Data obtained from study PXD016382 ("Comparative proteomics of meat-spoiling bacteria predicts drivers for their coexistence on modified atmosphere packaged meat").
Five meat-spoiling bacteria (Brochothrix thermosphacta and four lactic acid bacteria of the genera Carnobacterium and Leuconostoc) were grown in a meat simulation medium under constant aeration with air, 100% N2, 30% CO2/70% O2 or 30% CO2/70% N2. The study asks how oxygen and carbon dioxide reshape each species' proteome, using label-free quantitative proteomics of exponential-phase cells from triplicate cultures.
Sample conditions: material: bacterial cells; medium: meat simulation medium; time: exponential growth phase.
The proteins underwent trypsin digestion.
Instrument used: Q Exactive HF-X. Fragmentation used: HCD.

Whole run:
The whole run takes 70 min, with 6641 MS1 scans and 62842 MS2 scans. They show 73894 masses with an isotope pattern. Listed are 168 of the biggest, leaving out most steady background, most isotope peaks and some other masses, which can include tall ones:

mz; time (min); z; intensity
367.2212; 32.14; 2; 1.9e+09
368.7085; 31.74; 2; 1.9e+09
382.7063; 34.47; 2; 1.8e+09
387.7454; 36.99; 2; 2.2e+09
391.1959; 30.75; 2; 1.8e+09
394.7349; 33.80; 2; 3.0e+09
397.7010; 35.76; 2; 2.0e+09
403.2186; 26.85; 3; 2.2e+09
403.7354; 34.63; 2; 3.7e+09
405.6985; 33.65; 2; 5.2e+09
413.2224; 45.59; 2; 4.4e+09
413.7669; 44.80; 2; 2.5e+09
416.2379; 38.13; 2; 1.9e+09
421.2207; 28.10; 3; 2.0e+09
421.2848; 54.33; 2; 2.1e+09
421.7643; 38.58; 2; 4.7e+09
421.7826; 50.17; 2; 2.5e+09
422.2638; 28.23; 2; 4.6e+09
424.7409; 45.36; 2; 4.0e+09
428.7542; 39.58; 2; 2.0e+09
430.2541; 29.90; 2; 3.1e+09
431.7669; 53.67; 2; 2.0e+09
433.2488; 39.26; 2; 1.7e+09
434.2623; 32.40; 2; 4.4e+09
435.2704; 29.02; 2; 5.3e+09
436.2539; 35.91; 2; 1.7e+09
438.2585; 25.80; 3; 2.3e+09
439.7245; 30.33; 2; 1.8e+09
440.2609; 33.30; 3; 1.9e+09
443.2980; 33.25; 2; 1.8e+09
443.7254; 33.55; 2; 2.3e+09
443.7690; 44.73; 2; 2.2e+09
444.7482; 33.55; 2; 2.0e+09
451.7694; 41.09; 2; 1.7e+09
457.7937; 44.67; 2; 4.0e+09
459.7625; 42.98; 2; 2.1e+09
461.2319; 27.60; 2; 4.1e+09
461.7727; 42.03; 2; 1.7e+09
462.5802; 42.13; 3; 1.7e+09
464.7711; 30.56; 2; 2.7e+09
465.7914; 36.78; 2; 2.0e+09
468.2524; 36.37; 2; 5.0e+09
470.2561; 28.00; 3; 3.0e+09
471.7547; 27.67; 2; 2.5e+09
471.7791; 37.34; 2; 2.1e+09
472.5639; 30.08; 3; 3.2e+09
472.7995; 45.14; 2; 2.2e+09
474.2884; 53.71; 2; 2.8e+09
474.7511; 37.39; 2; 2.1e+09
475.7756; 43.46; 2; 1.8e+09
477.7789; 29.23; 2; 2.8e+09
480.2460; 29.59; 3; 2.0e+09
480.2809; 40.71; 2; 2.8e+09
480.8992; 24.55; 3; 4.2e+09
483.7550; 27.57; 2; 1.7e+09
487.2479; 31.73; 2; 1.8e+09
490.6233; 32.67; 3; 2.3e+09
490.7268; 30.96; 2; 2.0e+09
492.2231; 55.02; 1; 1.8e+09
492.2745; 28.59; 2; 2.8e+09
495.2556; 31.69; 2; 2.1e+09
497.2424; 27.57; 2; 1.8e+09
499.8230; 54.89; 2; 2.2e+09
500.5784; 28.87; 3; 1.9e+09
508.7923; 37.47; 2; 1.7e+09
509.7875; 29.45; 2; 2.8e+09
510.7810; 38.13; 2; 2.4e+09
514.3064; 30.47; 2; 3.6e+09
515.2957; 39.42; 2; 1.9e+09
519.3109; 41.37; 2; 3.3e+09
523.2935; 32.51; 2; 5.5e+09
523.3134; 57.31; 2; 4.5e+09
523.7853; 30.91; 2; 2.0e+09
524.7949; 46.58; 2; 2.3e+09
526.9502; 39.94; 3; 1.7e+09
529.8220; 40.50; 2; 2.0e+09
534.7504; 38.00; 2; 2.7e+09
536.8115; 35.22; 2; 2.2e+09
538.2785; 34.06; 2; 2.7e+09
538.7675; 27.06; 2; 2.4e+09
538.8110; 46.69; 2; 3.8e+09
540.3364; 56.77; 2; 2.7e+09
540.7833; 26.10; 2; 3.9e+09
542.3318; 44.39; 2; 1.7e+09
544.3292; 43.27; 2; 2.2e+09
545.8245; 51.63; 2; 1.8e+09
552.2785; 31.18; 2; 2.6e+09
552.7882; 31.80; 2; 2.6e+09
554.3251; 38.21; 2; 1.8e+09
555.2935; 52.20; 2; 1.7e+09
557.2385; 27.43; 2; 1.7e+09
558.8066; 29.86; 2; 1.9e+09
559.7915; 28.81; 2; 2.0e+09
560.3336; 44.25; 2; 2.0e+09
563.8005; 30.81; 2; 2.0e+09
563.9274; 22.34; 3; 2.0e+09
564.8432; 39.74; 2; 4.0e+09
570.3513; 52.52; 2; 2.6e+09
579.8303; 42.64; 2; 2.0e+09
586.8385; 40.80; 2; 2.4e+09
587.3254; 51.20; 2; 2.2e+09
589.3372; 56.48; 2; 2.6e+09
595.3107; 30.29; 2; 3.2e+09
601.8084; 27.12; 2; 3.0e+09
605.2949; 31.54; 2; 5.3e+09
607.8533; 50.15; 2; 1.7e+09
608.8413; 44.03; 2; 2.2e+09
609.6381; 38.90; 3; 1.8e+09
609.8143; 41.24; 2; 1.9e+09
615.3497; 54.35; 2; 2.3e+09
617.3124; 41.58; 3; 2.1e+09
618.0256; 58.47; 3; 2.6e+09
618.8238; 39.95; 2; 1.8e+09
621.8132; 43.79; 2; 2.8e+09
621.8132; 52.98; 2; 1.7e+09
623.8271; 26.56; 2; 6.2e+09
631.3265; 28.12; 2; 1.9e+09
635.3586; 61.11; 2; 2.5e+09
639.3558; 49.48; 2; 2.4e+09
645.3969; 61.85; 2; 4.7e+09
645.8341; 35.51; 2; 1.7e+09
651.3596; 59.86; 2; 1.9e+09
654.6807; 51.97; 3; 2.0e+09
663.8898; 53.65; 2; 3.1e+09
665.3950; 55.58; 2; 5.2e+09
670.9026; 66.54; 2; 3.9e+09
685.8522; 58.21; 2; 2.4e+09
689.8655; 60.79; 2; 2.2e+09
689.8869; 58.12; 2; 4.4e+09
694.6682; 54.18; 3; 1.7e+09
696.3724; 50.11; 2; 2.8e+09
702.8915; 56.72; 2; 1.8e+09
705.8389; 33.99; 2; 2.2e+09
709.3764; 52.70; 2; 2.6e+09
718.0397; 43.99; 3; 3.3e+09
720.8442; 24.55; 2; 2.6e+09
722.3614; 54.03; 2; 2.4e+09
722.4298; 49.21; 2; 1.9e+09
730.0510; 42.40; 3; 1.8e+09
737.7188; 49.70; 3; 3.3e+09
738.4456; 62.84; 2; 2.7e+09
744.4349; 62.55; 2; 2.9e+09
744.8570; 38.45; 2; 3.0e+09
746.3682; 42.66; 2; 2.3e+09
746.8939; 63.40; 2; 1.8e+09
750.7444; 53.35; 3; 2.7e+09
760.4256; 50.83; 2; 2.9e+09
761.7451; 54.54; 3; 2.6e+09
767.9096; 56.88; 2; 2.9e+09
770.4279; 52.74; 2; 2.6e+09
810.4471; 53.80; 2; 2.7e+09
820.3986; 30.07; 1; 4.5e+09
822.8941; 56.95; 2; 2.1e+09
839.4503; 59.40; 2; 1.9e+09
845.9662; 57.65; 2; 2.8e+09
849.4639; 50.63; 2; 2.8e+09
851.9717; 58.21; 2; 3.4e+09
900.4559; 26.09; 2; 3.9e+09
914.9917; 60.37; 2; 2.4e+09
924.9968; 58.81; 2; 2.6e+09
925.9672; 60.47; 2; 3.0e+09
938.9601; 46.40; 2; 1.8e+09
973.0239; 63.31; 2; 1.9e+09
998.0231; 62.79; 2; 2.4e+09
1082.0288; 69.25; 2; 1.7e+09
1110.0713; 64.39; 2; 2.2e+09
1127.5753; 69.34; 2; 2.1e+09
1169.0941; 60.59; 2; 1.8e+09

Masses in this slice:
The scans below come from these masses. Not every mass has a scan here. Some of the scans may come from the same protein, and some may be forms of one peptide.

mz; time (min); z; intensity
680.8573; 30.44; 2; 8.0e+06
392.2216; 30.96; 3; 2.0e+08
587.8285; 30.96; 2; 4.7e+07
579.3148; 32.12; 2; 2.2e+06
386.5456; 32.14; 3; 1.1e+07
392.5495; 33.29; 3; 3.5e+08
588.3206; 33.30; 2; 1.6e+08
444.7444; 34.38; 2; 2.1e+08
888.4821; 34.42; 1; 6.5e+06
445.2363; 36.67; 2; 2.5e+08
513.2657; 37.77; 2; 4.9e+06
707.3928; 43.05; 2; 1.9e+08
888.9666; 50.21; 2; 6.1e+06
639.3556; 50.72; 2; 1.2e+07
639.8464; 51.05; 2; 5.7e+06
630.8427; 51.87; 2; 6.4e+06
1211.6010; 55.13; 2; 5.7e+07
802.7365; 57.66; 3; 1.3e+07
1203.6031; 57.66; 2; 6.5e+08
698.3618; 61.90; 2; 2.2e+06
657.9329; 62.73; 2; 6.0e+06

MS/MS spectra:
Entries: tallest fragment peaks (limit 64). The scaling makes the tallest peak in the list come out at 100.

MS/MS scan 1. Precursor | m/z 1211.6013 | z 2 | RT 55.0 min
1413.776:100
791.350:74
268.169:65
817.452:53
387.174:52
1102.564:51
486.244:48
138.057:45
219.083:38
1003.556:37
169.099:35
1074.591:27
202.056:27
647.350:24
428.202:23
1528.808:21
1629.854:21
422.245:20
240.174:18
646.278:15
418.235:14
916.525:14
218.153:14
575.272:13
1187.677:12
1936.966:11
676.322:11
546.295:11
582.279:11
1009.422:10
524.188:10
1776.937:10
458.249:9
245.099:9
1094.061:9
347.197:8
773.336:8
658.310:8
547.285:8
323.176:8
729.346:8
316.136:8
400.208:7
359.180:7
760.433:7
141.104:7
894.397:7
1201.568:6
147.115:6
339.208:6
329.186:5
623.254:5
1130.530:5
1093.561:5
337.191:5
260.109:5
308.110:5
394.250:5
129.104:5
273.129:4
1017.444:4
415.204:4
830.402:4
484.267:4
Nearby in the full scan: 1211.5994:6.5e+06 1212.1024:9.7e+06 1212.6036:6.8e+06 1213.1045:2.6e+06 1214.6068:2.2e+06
Fragment matches:
y(1) +K: 147.115
y(2) +A: 218.153
y(3) +E: 347.197
y(4) +A: 418.235
y(5) +Q: 546.295
y(6) +T: 647.350
y(7) +L: 760.433
y(8) +G: 817.452
y(9) +V: 916.525
y(10) +S: 1003.556
y(11) +A: 1074.591
y(12) +L: 1187.677
y(14) +PE: 1413.776
y(15) +D: 1528.808
y(16) +T: 1629.854
y(17) +F: 1776.937
y(18) +C[Carbamidomethyl]: 1936.966
y(21)++ +PAV: 1102.564
b(2) +AM[Oxidation]: 219.083
b(3) +P: 316.136
b(4) +A: 387.174
b(5) +V: 486.244
b(6) +C[Carbamidomethyl]: 646.278
b(8) +FT: 894.397
b(9) +D: 1009.422
y(1)-H2O: 129.104
y(3)-H2O: 329.186
y(21)-H2O++: 1093.561
b(4)-CH4SO: 323.176
b(5)-CH4SO: 422.245
b(6)-CH4SO: 582.279
b(7)-CH4SO: 729.346
b(8)-CH4SO: 830.402
a(4): 359.180
a(5): 458.249
internal PA-CO: 141.104
internal PA: 169.099
internal M[Oxidation]P: 245.099
internal VC[Carbamidomethyl]: 260.109
internal PAV: 268.169
internal C[Carbamidomethyl]F: 308.110
internal M[Oxidation]PAV: 415.204
internal PAVC[Carbamidomethyl]: 428.202
internal C[Carbamidomethyl]FTD: 524.188
internal PAVC[Carbamidomethyl]F: 575.272
internal PAVC[Carbamidomethyl]FT: 676.322
y(21)-H2O++ M+1: 1094.061
ID: AM[Oxidation]PAVC[Carbamidomethyl]FTDPELASVGLTQAEAK
Posterior probability: 99%
Source protein: Dihydrolipoyl dehydrogenase (lpdA, A0AAW9K3A7)

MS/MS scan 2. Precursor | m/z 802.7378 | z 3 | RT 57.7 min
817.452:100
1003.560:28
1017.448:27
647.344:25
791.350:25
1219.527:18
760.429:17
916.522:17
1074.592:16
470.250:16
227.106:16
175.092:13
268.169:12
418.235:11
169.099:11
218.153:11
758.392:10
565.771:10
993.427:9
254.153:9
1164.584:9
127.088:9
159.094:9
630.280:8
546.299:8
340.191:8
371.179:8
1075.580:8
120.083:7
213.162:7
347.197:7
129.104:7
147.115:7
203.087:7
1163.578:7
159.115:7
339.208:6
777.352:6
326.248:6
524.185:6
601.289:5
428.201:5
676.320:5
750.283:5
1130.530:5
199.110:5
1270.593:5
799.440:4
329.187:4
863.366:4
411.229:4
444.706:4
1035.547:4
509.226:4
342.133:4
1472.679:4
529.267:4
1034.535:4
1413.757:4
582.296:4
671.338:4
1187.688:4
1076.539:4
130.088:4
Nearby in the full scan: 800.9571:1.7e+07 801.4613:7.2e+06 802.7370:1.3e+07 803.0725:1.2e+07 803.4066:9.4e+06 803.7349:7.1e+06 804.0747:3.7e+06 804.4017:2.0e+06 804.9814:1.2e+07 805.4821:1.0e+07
Against scan 1, this peptide measures about 16.00 Da lighter. The peaks in common include that scan's y(5), y(6), y(7), y(8), y(9), y(10), y(11) and y(12). Moved by the same mass: that scan's b(2) to 203.087, b(4) to 371.179, b(5) to 470.250, b(6) to 630.280, b(9) to 993.427.
Fragment matches:
y(1) +K: 147.115
y(2) +A: 218.153
y(3) +E: 347.197
y(4) +A: 418.235
y(5) +Q: 546.299
y(6) +T: 647.344
y(7) +L: 760.429
y(8) +G: 817.452
y(9) +V: 916.522
y(10) +S: 1003.560
y(11) +A: 1074.592
y(12) +L: 1187.688
b(2) +AM: 203.087
b(4) +PA: 371.179
b(5) +V: 470.250
b(6) +C[Carbamidomethyl]: 630.280
b(7) +F: 777.352
b(9) +TD: 993.427
b(11) +PE: 1219.527
y(1)-H2O: 129.104
y(1)-NH3: 130.088
y(3)-H2O: 329.187
y(5)-NH3: 529.267
y(8)-H2O: 799.440
b(14)-H2O: 1472.679
a(2): 175.092
internal PA: 169.099
internal PE-CO: 199.110
internal PE: 227.106
internal PAV: 268.169
internal PEL: 340.191
internal DPE: 342.133
internal PELA: 411.229
internal PAVC[Carbamidomethyl]: 428.201
internal C[Carbamidomethyl]FTD: 524.185
internal PAVC[Carbamidomethyl]FT: 676.320
immonium F: 120.083
ID: AMPAVC[Carbamidomethyl]FTDPELASVGLTQAEAK
Posterior probability: 99%
Source protein: Dihydrolipoyl dehydrogenase (lpdA, A0AAW9K3A7)

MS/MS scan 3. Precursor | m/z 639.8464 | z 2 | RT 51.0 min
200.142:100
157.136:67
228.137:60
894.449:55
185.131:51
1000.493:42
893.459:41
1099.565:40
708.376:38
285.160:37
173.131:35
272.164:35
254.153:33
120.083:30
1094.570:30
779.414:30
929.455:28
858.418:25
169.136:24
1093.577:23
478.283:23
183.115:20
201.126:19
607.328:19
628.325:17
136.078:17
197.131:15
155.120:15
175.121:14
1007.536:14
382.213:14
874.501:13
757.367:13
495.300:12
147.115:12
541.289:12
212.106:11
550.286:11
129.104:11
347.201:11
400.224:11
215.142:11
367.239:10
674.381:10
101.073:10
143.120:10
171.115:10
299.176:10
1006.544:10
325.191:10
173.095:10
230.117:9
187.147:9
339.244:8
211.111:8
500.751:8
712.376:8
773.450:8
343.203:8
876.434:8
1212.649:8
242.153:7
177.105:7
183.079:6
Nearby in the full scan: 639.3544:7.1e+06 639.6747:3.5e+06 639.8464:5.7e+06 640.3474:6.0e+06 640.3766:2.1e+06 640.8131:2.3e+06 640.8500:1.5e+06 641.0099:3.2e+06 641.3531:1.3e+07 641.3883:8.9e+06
Fragment matches:
y(1) +R: 175.121
y(4) +GFV: 478.283
y(5) +E: 607.328
y(6) +T: 708.376
y(7) +A: 779.414
y(8) +D: 894.449
y(9) +L: 1007.536
y(10) +S: 1094.570
b(2) +AL: 185.131
b(3) +S: 272.164
y(8)-H2O: 876.434
b(3)-H2O: 254.153
b(4)-H2O: 367.239
a(2): 157.136
immonium F: 120.083
ID: ALSLDATEGFVR
Posterior probability: 99%
Source protein: Dihydrolipoyl dehydrogenase (lpdA, A0AAW9K3A7) (or a close relative)

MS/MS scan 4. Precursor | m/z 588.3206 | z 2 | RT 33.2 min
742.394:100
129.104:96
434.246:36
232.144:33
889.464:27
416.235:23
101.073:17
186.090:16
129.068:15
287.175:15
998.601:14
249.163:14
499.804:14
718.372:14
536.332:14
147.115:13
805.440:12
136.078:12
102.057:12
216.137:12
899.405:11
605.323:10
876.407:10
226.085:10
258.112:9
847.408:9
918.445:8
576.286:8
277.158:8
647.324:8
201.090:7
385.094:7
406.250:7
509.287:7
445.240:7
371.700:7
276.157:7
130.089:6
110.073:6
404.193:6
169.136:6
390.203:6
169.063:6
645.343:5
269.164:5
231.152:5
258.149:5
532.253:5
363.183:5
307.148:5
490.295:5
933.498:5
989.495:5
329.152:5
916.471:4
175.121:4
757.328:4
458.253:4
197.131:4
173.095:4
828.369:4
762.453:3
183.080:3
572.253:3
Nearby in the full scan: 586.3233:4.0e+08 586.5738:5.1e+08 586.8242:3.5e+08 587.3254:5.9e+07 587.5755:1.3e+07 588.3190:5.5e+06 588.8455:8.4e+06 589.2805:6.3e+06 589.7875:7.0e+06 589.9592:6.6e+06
Fragment matches:
y(1) +R: 175.121
y(2) +G: 232.144
y(4) +GN[Deamidated]: 404.193
y(5) +Q: 532.253
y(6) +L: 645.343
y(7) +P: 742.394
y(7)++: 371.700
y(8) +F: 889.464
y(8)++: 445.240
y(9)++ +K: 509.287
b(3) +ASK: 287.175
b(4) +F: 434.246
y(7)-NH3++: 363.183
b(3)-H2O: 269.164
b(4)-H2O: 416.235
a(4): 406.250
immonium Q: 101.073
ID: ASKFPLQGN[Deamidated]GR
Posterior probability: 95%
Source protein: Dihydrolipoyl dehydrogenase (lpdA, A0AAW9K3A7)

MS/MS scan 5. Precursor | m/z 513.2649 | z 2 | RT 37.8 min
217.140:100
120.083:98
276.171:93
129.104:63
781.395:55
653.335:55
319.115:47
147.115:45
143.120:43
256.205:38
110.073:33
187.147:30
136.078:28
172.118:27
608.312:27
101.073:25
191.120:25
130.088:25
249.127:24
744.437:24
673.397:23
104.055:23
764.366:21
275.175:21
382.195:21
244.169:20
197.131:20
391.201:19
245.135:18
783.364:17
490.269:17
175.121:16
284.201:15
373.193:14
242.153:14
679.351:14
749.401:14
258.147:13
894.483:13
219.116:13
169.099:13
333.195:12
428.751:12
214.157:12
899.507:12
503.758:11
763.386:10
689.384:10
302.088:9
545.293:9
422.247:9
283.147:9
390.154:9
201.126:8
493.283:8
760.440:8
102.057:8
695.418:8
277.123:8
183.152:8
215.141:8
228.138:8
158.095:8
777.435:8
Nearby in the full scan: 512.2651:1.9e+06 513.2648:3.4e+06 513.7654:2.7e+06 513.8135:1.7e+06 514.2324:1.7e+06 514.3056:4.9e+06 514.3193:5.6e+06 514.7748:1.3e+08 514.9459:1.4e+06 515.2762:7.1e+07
Fragment matches:
y(1) +R: 175.121
y(2) +T: 276.171
y(3) +D: 391.201
y(4) +V: 490.269
y(5) +Y: 653.335
y(6) +Q: 781.395
y(7) +L: 894.483
b(2) +ML: 245.135
b(3) +Q: 373.193
y(1)-NH3: 158.095
y(6)-H2O: 763.386
y(6)-NH3: 764.366
y(6)-H2O++: 382.195
a(2): 217.140
immonium Q: 101.073
immonium M: 104.055
immonium Y: 136.078
ID: MLQYVDTR
Posterior probability: 99%
Source protein: GH92 family glycosyl hydrolase (RAK27_10310, A0AAW9JQT4)

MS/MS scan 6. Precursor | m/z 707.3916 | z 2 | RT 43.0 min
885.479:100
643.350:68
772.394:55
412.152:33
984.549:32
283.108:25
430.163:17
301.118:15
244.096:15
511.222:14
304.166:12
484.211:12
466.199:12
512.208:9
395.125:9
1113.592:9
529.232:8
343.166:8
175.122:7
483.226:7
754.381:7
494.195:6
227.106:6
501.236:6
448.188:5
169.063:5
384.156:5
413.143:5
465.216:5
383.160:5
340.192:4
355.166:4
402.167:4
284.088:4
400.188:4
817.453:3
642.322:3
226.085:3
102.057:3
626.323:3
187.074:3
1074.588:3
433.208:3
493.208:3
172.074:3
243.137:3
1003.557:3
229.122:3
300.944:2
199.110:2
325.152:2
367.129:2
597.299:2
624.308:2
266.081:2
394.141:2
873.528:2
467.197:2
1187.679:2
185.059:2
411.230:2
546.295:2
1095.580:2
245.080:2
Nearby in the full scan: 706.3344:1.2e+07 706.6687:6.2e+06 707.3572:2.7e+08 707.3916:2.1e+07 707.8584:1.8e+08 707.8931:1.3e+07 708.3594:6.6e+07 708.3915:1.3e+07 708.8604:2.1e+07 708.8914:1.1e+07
Fragment matches:
y(5): 546.295
y(8) +GLT: 817.453
y(10) +SV: 1003.557
y(11) +A: 1074.588
y(12) +L: 1187.679
b(2) +PE: 227.106
b(3) +L: 340.192
b(4) +A: 411.230
a(2): 199.110
immonium E: 102.057
ID: PELASVGLTQAEAK
Posterior probability: 45%
Source protein: Dihydrolipoyl dehydrogenase (lpdA, A0AAW9K3A7), if the peptide is right

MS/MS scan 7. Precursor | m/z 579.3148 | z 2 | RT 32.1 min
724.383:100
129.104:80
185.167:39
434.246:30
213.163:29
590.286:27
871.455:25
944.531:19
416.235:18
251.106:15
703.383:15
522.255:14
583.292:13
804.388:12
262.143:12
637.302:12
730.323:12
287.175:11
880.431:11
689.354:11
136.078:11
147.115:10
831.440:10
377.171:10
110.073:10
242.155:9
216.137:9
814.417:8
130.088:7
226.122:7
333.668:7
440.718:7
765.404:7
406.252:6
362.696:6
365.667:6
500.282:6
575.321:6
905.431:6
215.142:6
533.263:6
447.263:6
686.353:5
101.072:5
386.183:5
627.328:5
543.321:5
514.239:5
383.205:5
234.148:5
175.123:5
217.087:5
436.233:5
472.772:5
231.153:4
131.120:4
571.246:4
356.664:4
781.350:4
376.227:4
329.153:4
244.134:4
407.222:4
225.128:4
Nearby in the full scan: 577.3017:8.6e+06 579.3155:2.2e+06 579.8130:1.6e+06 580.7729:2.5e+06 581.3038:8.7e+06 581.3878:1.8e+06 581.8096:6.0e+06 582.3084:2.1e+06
Relative to scan 4, the neutral mass is about 18.01 Da lighter. The peaks in common include scan 4's b(3), b(4) and y(1). Moved by the same mass, divided by the ion's charge: that scan's y(4) to 386.183, y(5) to 514.239, y(6) to 627.328, y(7) to 724.383, y(7)++ to 362.696.
Fragment matches:
y(1) +R: 175.123
y(4) +GN[Ammonia-loss]G: 386.183
y(5) +Q: 514.239
y(6) +L: 627.328
y(7) +P: 724.383
y(7)++: 362.696
y(8) +F: 871.455
y(8)++: 436.233
y(9)++ +K: 500.282
b(3) +ASK: 287.175
b(4) +F: 434.246
b(4)-H2O: 416.235
a(4): 406.252
immonium Q: 101.072
ID: ASKFPLQGN[Ammonia-loss]GR
Posterior probability: 65%
Close rivals: ASKFPLQ[Ammonia-loss]GNGR, probability 10%
Source protein: Dihydrolipoyl dehydrogenase (lpdA, A0AAW9K3A7), if the peptide is right

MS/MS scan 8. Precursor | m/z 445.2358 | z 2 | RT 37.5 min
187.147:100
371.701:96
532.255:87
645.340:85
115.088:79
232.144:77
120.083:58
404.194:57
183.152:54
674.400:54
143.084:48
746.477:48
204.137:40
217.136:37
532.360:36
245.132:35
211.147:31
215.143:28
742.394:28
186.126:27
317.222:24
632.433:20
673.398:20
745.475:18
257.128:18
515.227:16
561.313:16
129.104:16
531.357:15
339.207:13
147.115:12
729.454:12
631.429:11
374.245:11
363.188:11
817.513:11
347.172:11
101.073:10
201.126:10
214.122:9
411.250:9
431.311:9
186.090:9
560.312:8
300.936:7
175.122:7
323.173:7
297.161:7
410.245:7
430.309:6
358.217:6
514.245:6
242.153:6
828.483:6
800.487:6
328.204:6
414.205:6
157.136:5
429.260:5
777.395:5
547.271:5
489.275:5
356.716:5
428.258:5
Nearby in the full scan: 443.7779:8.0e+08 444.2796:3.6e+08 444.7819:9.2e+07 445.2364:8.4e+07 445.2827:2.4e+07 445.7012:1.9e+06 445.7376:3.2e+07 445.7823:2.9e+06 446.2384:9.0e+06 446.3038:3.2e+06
Relative to scan 4, the neutral mass is about 286.17 Da lighter. Recurring here: scan 4's y(1), y(2), y(4), y(5), y(6), y(7) and y(7)++.
Fragment matches:
y(1) +R: 175.122
y(2) +G: 232.144
y(3) +N[Deamidated]: 347.172
y(4) +G: 404.194
y(5) +Q: 532.255
y(6) +L: 645.340
y(6)++: 323.173
y(7) +P: 742.394
y(7)++: 371.701
b(2) +FP: 245.132
b(3) +L: 358.217
y(5)-NH3: 515.227
y(7)-NH3++: 363.188
a(2): 217.136
internal PL-CO: 183.152
internal QG: 186.090
internal PL: 211.147
internal LQ: 242.153
internal PLQ: 339.207
internal LQGN[Deamidated]: 414.205
immonium Q: 101.073
immonium F: 120.083
ID: FPLQGN[Deamidated]GR
Posterior probability: 99%
Source protein: Dihydrolipoyl dehydrogenase (lpdA, A0AAW9K3A7)

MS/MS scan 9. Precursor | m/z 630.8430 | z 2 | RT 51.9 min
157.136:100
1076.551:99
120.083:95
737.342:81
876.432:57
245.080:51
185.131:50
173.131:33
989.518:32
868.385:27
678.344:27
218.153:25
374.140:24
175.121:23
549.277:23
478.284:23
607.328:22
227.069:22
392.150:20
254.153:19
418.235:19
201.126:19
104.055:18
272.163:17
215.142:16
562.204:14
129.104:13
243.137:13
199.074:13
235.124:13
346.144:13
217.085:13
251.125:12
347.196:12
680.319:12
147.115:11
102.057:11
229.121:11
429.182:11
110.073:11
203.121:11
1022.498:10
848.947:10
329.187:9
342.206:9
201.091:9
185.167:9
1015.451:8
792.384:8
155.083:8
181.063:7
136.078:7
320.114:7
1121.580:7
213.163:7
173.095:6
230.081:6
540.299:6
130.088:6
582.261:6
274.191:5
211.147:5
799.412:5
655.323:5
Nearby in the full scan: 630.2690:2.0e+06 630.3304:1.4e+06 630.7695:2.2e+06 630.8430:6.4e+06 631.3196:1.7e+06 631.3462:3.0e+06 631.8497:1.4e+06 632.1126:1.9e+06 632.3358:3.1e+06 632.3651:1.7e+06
Fragment matches:
y(1) +R: 175.121
y(2) +V: 274.191
y(4) +GF: 478.284
y(5) +E: 607.328
y(8) +D[Dehydrated]AT: 876.432
y(9) +L: 989.518
y(10) +S: 1076.551
b(2) +AL: 185.131
b(3) +S: 272.163
b(3)-H2O: 254.153
a(2): 157.136
internal AT-H2O: 155.083
internal AT: 173.095
internal LS-CO: 173.131
internal LS: 201.126
immonium E: 102.057
immonium F: 120.083
ID: ALSLD[Dehydrated]ATEGFVR
Posterior probability: 45%
Close rivals: ALSLDAT[Dehydrated]EGFVR, probability 40%
Source protein: Dihydrolipoyl dehydrogenase (lpdA, A0AAW9K3A7) (or a close relative)

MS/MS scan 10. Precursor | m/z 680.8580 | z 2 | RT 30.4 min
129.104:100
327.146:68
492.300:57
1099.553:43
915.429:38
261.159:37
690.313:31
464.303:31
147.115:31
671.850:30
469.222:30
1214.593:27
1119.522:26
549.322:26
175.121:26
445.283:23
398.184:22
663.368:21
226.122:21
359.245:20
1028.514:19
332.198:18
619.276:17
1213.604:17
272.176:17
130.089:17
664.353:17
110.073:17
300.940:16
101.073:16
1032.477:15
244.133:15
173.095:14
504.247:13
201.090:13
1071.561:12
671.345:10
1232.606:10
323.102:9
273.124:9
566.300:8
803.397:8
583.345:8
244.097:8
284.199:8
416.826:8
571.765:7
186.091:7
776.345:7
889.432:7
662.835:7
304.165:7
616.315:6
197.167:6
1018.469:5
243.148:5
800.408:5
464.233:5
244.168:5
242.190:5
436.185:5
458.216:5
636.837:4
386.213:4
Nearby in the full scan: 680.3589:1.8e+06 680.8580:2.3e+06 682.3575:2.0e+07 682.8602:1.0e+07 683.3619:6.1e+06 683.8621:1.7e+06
Fragment matches:
y(1) +R: 175.121
y(2) +P: 272.176
y(5) +NTE: 616.315
y(6) +C[Carbamidomethyl]: 776.345
y(7) +L: 889.432
y(8) +E: 1018.469
y(9) +T: 1119.522
y(10) +I: 1232.606
b(2) +KI: 242.190
y(10)-H2O: 1214.593
prec-H2O++: 671.850
ID: KITELC[Carbamidomethyl]NTEPR
Posterior probability: 90%
Source protein: GH92 family glycosyl hydrolase (RAK27_10310, A0AAW9JQT4)
Likely interfering peptide: SGQELREDLANK, 2+, precursor 680.35. Ions: y(1) 147.115, y(2) 261.159, b(3) 273.124, y(3) 332.198, y(4) 445.283, b(8) 915.429, b(9) 1028.514, b(10) 1099.553, b(11) 1213.604

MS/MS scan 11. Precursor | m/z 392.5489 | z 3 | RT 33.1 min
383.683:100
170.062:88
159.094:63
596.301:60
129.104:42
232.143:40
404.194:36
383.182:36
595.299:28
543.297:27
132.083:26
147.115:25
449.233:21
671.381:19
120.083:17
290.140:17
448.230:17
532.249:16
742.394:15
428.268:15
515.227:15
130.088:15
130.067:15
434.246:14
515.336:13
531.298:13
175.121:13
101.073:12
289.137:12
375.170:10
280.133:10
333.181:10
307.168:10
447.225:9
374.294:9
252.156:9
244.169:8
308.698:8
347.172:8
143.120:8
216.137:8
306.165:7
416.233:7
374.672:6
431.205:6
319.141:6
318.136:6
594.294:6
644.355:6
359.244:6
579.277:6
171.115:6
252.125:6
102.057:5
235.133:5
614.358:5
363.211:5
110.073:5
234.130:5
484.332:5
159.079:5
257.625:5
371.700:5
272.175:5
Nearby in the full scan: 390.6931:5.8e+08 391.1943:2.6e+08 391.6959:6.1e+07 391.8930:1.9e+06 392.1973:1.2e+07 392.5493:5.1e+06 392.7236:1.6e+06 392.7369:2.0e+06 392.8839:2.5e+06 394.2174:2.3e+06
Same neutral mass as scan 4, in a different charge state and at about the same time. Recurring here: scan 4's b(4), y(1), y(2), y(4), y(5), y(7) and y(7)++.
Fragment matches:
y(1) +R: 175.121
y(2) +G: 232.143
y(3) +N[Deamidated]: 347.172
y(4) +G: 404.194
y(5) +Q: 532.249
y(7) +PL: 742.394
y(7)++: 371.700
b(2) +AS: 159.079
b(4) +KF: 434.246
b(5) +P: 531.298
y(5)-NH3: 515.227
b(4)-H2O: 416.233
immonium Q: 101.073
immonium F: 120.083
ID: ASKFPLQGN[Deamidated]GR
Posterior probability: 99%
Source protein: Dihydrolipoyl dehydrogenase (lpdA, A0AAW9K3A7)

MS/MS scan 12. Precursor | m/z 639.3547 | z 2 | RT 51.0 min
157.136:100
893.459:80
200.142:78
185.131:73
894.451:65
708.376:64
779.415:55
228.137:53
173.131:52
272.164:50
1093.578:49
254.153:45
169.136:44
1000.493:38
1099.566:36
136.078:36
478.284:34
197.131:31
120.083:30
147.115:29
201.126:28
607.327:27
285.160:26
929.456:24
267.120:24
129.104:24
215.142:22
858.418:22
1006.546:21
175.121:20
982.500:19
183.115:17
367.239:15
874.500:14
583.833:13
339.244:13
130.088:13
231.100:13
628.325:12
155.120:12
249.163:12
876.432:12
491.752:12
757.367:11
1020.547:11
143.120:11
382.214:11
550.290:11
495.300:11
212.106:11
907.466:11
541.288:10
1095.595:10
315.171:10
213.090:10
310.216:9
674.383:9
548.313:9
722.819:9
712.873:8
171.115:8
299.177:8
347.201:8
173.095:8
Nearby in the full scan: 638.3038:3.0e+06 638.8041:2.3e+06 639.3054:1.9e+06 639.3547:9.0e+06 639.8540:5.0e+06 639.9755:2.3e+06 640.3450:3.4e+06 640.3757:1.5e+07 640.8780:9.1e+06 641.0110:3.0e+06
Fragment matches:
y(1) +R: 175.121
y(4) +GFV: 478.284
y(5) +E: 607.327
y(6) +T: 708.376
y(7) +A: 779.415
y(8) +N: 893.459
y(9) +L: 1006.546
y(10) +S: 1093.578
b(2) +AL: 185.131
b(3) +S: 272.164
y(8)-NH3: 876.432
b(3)-H2O: 254.153
b(4)-H2O: 367.239
a(2): 157.136
internal AT: 173.095
internal LS-CO: 173.131
internal LS-H2O: 183.115
internal LN-CO: 200.142
internal LS: 201.126
internal TE-H2O: 213.090
internal LN: 228.137
internal TE: 231.100
internal LNA: 299.177
internal SLN: 315.171
immonium F: 120.083
ID: ALSLNATEGFVR
Posterior probability: 99%
Source protein: Dihydrolipoyl dehydrogenase (lpdA, A0AAW9K3A7)

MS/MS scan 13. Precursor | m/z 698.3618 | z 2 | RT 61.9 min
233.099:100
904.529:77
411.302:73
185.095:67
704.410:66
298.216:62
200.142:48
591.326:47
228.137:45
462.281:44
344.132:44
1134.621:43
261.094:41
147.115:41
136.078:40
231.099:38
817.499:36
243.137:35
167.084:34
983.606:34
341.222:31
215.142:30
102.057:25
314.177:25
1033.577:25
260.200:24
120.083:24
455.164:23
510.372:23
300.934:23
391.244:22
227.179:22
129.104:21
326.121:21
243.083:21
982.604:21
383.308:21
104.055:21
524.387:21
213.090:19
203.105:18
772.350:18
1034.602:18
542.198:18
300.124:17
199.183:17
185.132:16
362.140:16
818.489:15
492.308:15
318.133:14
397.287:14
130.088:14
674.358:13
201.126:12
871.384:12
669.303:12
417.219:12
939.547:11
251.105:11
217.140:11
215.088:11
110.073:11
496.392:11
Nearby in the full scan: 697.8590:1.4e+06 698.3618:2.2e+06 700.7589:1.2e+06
Fragment matches:
y(1) +K: 147.115
y(2) +L: 260.200
y(3) +M: 391.244
y(4) +A: 462.281
y(5) +E: 591.326
y(6) +L: 704.410
y(7) +L: 817.499
y(8) +S: 904.529
y(9) +E: 1033.577
y(10) +T: 1134.621
b(2) +EM: 261.094
b(3) +T: 362.140
y(1)-H2O: 129.104
y(1)-NH3: 130.088
b(2)-H2O: 243.083
b(3)-H2O: 344.132
a(1): 102.057
a(2): 233.099
internal TES-H2O: 300.124
internal LEA: 314.177
internal TES: 318.133
immonium M: 104.055
ID: EMTESLLEAMLK via the M+1 peak
Posterior probability: 99%
Source protein: GH92 family glycosyl hydrolase (RAK27_10310, A0AAW9JQT4)

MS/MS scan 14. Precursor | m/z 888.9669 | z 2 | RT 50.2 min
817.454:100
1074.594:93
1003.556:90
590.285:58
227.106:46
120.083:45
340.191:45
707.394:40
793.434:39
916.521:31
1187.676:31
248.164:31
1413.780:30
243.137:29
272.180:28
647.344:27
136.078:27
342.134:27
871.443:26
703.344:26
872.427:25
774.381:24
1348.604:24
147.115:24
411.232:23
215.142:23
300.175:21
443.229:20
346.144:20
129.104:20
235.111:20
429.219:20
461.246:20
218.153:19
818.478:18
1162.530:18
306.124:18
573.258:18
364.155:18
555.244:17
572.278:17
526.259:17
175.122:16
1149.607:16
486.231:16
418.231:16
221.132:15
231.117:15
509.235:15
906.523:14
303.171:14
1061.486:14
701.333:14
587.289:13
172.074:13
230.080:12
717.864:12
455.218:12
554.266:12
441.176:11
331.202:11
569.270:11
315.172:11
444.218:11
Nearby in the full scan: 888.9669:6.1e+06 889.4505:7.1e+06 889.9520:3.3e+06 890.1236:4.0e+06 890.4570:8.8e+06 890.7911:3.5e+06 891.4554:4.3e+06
Compared with scan 2, this peptide measures about 629.27 Da lighter. The peaks in common include scan 2's y(2), y(4), y(6), y(8), y(9), y(10), y(11) and y(12). Moved by the same mass: scan 2's b(9) to 364.155 (b(3) here).
Fragment matches:
y(1) +K: 147.115
y(2) +A: 218.153
y(4) +AE: 418.231
y(6) +TQ: 647.344
y(8) +GL: 817.454
y(9) +V: 916.521
y(10) +S: 1003.556
y(11) +A: 1074.594
y(12) +L: 1187.676
y(14) +PE: 1413.780
y(14)++: 707.394
b(3) +FTD: 364.155
b(6) +PEL: 703.344
b(7) +A: 774.381
y(1)-H2O: 129.104
b(2)-H2O: 231.117
b(3)-H2O: 346.144
a(2): 221.132
internal ASVG: 315.172
internal PEL: 340.191
internal DPE: 342.134
internal PELA: 411.232
internal DPEL: 455.218
immonium F: 120.083
ID: FTDPELASVGLTQAEAK
Posterior probability: 99%
Source protein: Dihydrolipoyl dehydrogenase (lpdA, A0AAW9K3A7)

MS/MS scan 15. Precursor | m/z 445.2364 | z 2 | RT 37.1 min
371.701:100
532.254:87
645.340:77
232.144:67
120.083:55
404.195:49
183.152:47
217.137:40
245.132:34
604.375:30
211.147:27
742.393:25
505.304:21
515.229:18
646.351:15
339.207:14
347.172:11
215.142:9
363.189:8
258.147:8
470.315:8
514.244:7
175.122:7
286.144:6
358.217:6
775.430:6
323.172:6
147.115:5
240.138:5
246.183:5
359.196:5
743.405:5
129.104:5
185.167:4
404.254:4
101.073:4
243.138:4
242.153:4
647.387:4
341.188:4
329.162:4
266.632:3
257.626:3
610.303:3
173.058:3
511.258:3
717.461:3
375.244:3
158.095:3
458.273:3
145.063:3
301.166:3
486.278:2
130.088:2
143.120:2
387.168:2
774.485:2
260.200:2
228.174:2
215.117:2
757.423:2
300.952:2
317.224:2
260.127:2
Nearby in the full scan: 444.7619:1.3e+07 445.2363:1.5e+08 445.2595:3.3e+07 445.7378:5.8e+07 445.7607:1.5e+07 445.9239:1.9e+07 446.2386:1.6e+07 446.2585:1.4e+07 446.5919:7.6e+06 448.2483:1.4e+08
Same precursor as scan 8 and at about the same time. Shared peaks include scan 8's y(2), y(3), y(4), y(5), y(6), y(6)++, y(7) and y(7)++.
Fragment matches:
y(1) +R: 175.122
y(2) +G: 232.144
y(3) +N[Deamidated]: 347.172
y(4) +G: 404.195
y(5) +Q: 532.254
y(5)++: 266.632
y(6) +L: 645.340
y(6)++: 323.172
y(7) +P: 742.393
y(7)++: 371.701
b(2) +FP: 245.132
b(3) +L: 358.217
b(4) +Q: 486.278
y(1)-NH3: 158.095
y(2)-NH3: 215.117
y(3)-H2O: 329.162
y(4)-NH3: 387.168
y(5)-NH3: 515.229
y(7)-NH3++: 363.189
a(2): 217.137
internal GN[Deamidated]-CO: 145.063
internal GN[Deamidated]: 173.058
internal PL-CO: 183.152
internal PL: 211.147
internal LQ: 242.153
internal PLQ: 339.207
internal PLQGN[Deamidated]: 511.258
immonium Q: 101.073
immonium F: 120.083
ID: FPLQGN[Deamidated]GR
Posterior probability: 99%
Source protein: Dihydrolipoyl dehydrogenase (lpdA, A0AAW9K3A7)

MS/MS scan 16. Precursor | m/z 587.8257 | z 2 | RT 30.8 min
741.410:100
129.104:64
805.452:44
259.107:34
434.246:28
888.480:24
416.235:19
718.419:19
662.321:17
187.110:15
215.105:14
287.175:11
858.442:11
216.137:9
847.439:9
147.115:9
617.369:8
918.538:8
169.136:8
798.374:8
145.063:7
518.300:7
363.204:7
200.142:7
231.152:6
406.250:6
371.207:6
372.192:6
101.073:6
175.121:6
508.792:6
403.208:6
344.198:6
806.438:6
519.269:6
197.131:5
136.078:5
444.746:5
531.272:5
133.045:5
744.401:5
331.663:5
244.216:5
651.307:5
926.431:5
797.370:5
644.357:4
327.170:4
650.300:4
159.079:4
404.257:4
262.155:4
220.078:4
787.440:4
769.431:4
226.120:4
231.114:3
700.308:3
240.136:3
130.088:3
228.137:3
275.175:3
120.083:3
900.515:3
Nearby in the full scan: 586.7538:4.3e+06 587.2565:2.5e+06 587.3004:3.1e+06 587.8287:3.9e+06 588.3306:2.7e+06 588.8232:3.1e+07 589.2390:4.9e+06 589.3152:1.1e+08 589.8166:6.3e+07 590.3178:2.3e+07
Against scan 11, this peptide measures about 0.99 Da lighter. Recurring here: scan 11's b(2), b(4) and y(1). Moved by the same mass, divided by the ion's charge: that scan's y(4) to 403.208, y(5) to 531.272, y(7) to 741.410, y(7)++ to 371.207.
Fragment matches:
y(1) +R: 175.121
y(4) +GNG: 403.208
y(5) +Q: 531.272
y(6) +L: 644.357
y(7) +P: 741.410
y(7)++: 371.207
y(8) +F: 888.480
y(8)++: 444.746
y(9)++ +K: 508.792
b(2) +AS: 159.079
b(3) +K: 287.175
b(4) +F: 434.246
b(4)-H2O: 416.235
a(4): 406.250
immonium Q: 101.073
immonium F: 120.083
ID: ASKFPLQGNGR
Posterior probability: 99%
Source protein: Dihydrolipoyl dehydrogenase (lpdA, A0AAW9K3A7)

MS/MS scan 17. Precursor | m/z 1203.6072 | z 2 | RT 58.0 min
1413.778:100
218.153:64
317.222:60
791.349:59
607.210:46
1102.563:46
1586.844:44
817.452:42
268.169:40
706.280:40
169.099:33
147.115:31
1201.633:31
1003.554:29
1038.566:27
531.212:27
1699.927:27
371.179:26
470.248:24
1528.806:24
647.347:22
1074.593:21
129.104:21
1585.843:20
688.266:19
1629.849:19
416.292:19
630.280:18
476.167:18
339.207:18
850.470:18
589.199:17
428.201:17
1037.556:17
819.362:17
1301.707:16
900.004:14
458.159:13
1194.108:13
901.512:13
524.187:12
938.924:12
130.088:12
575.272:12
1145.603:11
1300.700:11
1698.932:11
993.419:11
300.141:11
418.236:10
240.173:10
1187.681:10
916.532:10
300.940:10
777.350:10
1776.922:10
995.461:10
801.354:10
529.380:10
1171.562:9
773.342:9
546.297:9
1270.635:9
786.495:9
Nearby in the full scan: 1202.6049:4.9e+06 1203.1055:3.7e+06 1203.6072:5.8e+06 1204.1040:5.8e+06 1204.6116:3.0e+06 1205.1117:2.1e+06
Same neutral mass as scan 2, at another charge and at about the same time. The peaks in common include that scan's y(4), y(5), y(6), y(8), y(9), y(10), y(11) and y(12).
Fragment matches:
y(1) +K: 147.115
y(2) +A: 218.153
y(4) +AE: 418.236
y(5) +Q: 546.297
y(6) +T: 647.347
y(8) +GL: 817.452
y(9) +V: 916.532
y(10) +S: 1003.554
y(11) +A: 1074.593
y(12) +L: 1187.681
y(14) +PE: 1413.778
y(15) +D: 1528.806
y(16) +T: 1629.849
y(17) +F: 1776.922
y(21)++: 1102.563
b(3) +AMP: 300.141
b(4) +A: 371.179
b(5) +V: 470.248
b(6) +C[Carbamidomethyl]: 630.280
b(7) +F: 777.350
b(9) +TD: 993.419
y(1)-H2O: 129.104
y(1)-NH3: 130.088
internal PAV: 268.169
internal PAVC[Carbamidomethyl]: 428.201
internal C[Carbamidomethyl]FTD: 524.187
internal PAVC[Carbamidomethyl]F: 575.272
ID: AMPAVC[Carbamidomethyl]FTDPELASVGLTQAEAK
Posterior probability: 99%
Source protein: Dihydrolipoyl dehydrogenase (lpdA, A0AAW9K3A7)
Likely interfering peptide: DTDSGMVLGDLVYHDQELVVAK, 2+, precursor 1202.61. Ions: y(3) 317.222, y(4) 416.292, b(5) 476.167, y(5) 529.380, b(6) 607.210, b(7) 706.280, b(8) 819.362, y(8) 901.512, y(9) 1038.566, y(10) 1201.633, y(11) 1300.700, y(14) 1585.843, y(15) 1698.932

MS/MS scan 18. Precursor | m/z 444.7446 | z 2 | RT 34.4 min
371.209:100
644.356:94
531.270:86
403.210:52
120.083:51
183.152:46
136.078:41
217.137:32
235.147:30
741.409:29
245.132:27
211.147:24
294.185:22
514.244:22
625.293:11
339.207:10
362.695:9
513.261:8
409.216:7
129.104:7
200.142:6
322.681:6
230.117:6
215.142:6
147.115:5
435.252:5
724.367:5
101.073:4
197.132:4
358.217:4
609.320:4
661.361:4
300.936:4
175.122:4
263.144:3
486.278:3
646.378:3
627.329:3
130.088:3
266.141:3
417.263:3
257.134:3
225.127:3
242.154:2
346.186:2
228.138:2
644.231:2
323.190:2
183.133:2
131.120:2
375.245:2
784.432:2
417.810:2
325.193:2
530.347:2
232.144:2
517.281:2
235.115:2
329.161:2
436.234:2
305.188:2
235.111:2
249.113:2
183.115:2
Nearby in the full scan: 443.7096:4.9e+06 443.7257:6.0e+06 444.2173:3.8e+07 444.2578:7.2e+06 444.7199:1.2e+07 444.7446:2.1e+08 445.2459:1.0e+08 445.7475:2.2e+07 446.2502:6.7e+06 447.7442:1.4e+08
Compared with scan 8, the neutral mass is about 0.98 Da lighter. Recurring here: that scan's b(2), b(3), y(1) and y(2). Moved by the same mass, divided by the ion's charge: that scan's y(3) to 346.186, y(4) to 403.210, y(5) to 531.270, y(6) to 644.356, y(6)++ to 322.681.
Fragment matches:
y(1) +R: 175.122
y(2) +G: 232.144
y(3) +N: 346.186
y(4) +G: 403.210
y(5) +Q: 531.270
y(5)++: 266.141
y(6) +L: 644.356
y(6)++: 322.681
y(7) +P: 741.409
y(7)++: 371.209
b(2) +FP: 245.132
b(3) +L: 358.217
b(4) +Q: 486.278
y(3)-NH3: 329.161
y(5)-NH3: 514.244
y(6)-NH3: 627.329
y(7)-NH3++: 362.695
a(2): 217.137
prec-NH3++: 436.234
internal PL-CO: 183.152
internal PL: 211.147
internal LQ: 242.154
internal PLQ: 339.207
immonium Q: 101.073
immonium F: 120.083
ID: FPLQGNGR
Posterior probability: 99%
Source protein: Dihydrolipoyl dehydrogenase (lpdA, A0AAW9K3A7)

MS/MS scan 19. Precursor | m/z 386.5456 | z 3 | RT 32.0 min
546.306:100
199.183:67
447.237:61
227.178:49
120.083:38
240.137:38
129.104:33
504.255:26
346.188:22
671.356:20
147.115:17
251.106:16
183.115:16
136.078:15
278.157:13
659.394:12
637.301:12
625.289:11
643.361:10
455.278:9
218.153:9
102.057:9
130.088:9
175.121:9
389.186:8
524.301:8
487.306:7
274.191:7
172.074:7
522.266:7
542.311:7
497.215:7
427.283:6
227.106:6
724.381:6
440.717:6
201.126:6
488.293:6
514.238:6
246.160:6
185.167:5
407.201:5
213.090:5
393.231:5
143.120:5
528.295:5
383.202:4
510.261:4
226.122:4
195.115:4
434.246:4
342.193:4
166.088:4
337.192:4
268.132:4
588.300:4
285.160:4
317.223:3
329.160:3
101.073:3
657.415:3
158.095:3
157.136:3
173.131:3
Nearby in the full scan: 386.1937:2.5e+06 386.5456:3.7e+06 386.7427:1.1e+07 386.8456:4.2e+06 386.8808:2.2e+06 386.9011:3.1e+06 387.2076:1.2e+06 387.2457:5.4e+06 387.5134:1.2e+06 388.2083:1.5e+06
Fragment matches:
y(1) +R: 175.121
y(3) +NG: 346.188
y(5) +Q[Ammonia-loss]G: 514.238
y(7) +PL: 724.381
b(4): 434.246
y(1)-NH3: 158.095
y(3)-NH3: 329.160
y(5)-NH3: 497.215
immonium F: 120.083
ID: ASKFPLQ[Ammonia-loss]GNGR
Posterior probability: 35%
Source protein: Dihydrolipoyl dehydrogenase (lpdA, A0AAW9K3A7), if the peptide is right

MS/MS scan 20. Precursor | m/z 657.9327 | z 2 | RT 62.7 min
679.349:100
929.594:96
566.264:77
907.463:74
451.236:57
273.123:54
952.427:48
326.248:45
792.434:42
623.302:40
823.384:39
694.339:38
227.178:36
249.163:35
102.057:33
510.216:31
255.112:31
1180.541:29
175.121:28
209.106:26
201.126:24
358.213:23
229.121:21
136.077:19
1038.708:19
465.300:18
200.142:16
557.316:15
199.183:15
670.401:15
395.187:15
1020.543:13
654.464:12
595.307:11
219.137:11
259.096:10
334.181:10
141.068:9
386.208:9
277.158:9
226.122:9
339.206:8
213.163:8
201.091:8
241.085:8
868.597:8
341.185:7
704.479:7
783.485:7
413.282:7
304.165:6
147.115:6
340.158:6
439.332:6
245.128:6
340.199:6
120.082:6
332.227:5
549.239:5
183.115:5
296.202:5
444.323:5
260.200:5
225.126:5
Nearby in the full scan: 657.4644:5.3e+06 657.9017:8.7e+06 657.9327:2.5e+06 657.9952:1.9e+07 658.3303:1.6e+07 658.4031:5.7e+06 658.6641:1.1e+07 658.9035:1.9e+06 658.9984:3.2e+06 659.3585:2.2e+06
Fragment matches:
y(1) +K: 147.115
y(6): 654.464
y(8) +TI: 868.597
y(10) +GL: 1038.708
b(2) +YI: 277.158
b(3) +G: 334.181
a(2): 249.163
immonium Y: 136.077
ID: YIGLTIPVVLVK
Posterior probability: 90%
Source protein: Metallophosphoesterase (RAK27_12280, A0AAW9K115)
Likely interfering peptide: AHWDIAEELDILDFER, 3+, precursor 657.99. Ions: y(1) 175.121, b(2) 209.106, y(2) 304.165, b(3) 395.187, y(3) 451.236, b(4) 510.216, y(4) 566.264, b(5) 623.302, y(5) 679.349, b(6) 694.339, y(6) 792.434, b(7) 823.384, y(7) 907.463, b(8) 952.427, b(10) 1180.541

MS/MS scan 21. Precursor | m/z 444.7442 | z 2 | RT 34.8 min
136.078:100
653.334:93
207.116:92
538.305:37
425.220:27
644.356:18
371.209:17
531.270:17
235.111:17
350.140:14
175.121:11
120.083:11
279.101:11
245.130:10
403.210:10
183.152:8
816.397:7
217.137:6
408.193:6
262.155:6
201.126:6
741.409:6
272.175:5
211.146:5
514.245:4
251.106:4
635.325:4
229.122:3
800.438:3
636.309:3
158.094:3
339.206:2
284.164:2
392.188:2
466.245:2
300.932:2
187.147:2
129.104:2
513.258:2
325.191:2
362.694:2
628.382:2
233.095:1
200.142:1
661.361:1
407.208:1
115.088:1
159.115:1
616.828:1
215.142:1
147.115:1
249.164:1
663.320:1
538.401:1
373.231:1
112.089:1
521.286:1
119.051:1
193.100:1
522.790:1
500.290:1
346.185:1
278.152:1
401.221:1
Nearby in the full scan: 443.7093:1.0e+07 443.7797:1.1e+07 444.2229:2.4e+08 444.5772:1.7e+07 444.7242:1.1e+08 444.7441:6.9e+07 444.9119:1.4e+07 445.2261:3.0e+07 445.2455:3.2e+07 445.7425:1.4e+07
The same precursor as scan 18 and at about the same time. The peaks in common include that scan's b(2), y(1), y(3), y(4), y(5), y(6), y(7) and y(7)++.
Fragment matches:
y(1) +R: 175.121
y(3) +NG: 346.185
y(4) +G: 403.210
y(5) +Q: 531.270
y(6) +L: 644.356
y(7) +P: 741.409
y(7)++: 371.209
b(2) +FP: 245.130
y(1)-NH3: 158.094
y(5)-NH3: 514.245
y(7)-NH3++: 362.694
a(2): 217.137
immonium R-NH3: 112.089
immonium F: 120.083
ID: FPLQGNGR
Posterior probability: 99%
Source protein: Dihydrolipoyl dehydrogenase (lpdA, A0AAW9K3A7)

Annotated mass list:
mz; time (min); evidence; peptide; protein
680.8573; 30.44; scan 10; KITELC[Carbamidomethyl]NTEPR; GH92 family glycosyl hydrolase (A0AAW9JQT4)
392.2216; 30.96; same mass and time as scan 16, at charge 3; ASKFPLQGNGR; lpdA
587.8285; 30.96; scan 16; ASKFPLQGNGR; lpdA
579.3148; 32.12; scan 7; ASKFPLQGN[Ammonia-loss]GR (uncertain); lpdA, if the peptide is right
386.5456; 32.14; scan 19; ASKFPLQ[Ammonia-loss]GNGR (only a guess); lpdA, if the peptide is right
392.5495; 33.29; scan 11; ASKFPLQGN[Deamidated]GR; lpdA
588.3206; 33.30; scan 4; ASKFPLQGN[Deamidated]GR; lpdA
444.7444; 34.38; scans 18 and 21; FPLQGNGR; lpdA
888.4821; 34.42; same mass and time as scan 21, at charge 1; FPLQGNGR; lpdA
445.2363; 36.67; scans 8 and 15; FPLQGN[Deamidated]GR; lpdA
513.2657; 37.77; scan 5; MLQYVDTR; GH92 family glycosyl hydrolase (A0AAW9JQT4)
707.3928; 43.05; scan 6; PELASVGLTQAEAK (only a guess); lpdA, if the peptide is right
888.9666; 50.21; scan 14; FTDPELASVGLTQAEAK; lpdA
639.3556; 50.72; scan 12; ALSLNATEGFVR; lpdA
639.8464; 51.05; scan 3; ALSLDATEGFVR; lpdA (or a close relative)
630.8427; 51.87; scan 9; ALSLD[Dehydrated]ATEGFVR (site uncertain); lpdA (or a close relative)
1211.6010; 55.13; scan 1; AM[Oxidation]PAVC[Carbamidomethyl]FTDPELASVGLTQAEAK; lpdA
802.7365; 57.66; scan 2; AMPAVC[Carbamidomethyl]FTDPELASVGLTQAEAK; lpdA
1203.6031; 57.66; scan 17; AMPAVC[Carbamidomethyl]FTDPELASVGLTQAEAK; lpdA
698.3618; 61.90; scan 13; EMTESLLEAMLK via the M+1 peak; GH92 family glycosyl hydrolase (A0AAW9JQT4)
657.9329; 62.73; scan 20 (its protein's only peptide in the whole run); YIGLTIPVVLVK; Metallophosphoesterase (A0AAW9K115) (rests on one peptide)

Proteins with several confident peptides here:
- Scans 1, 2, 3, 4, 8, 9, 11, 12, 14, 15, 16, 17, 18 and 21: 6 peptides of Dihydrolipoyl dehydrogenase (lpdA, A0AAW9K3A7). These scans cover residues 348-370 and 378-400 of its 468 residues. 1 of the peptides could also come from a close relative. Scans 6, 7 and 19 may belong here too.
- Scans 5, 10 and 13: 3 peptides of GH92 family glycosyl hydrolase (RAK27_10310, A0AAW9JQT4). These scans cover residues 1-8, 394-405 and 539-549 of its 729 residues.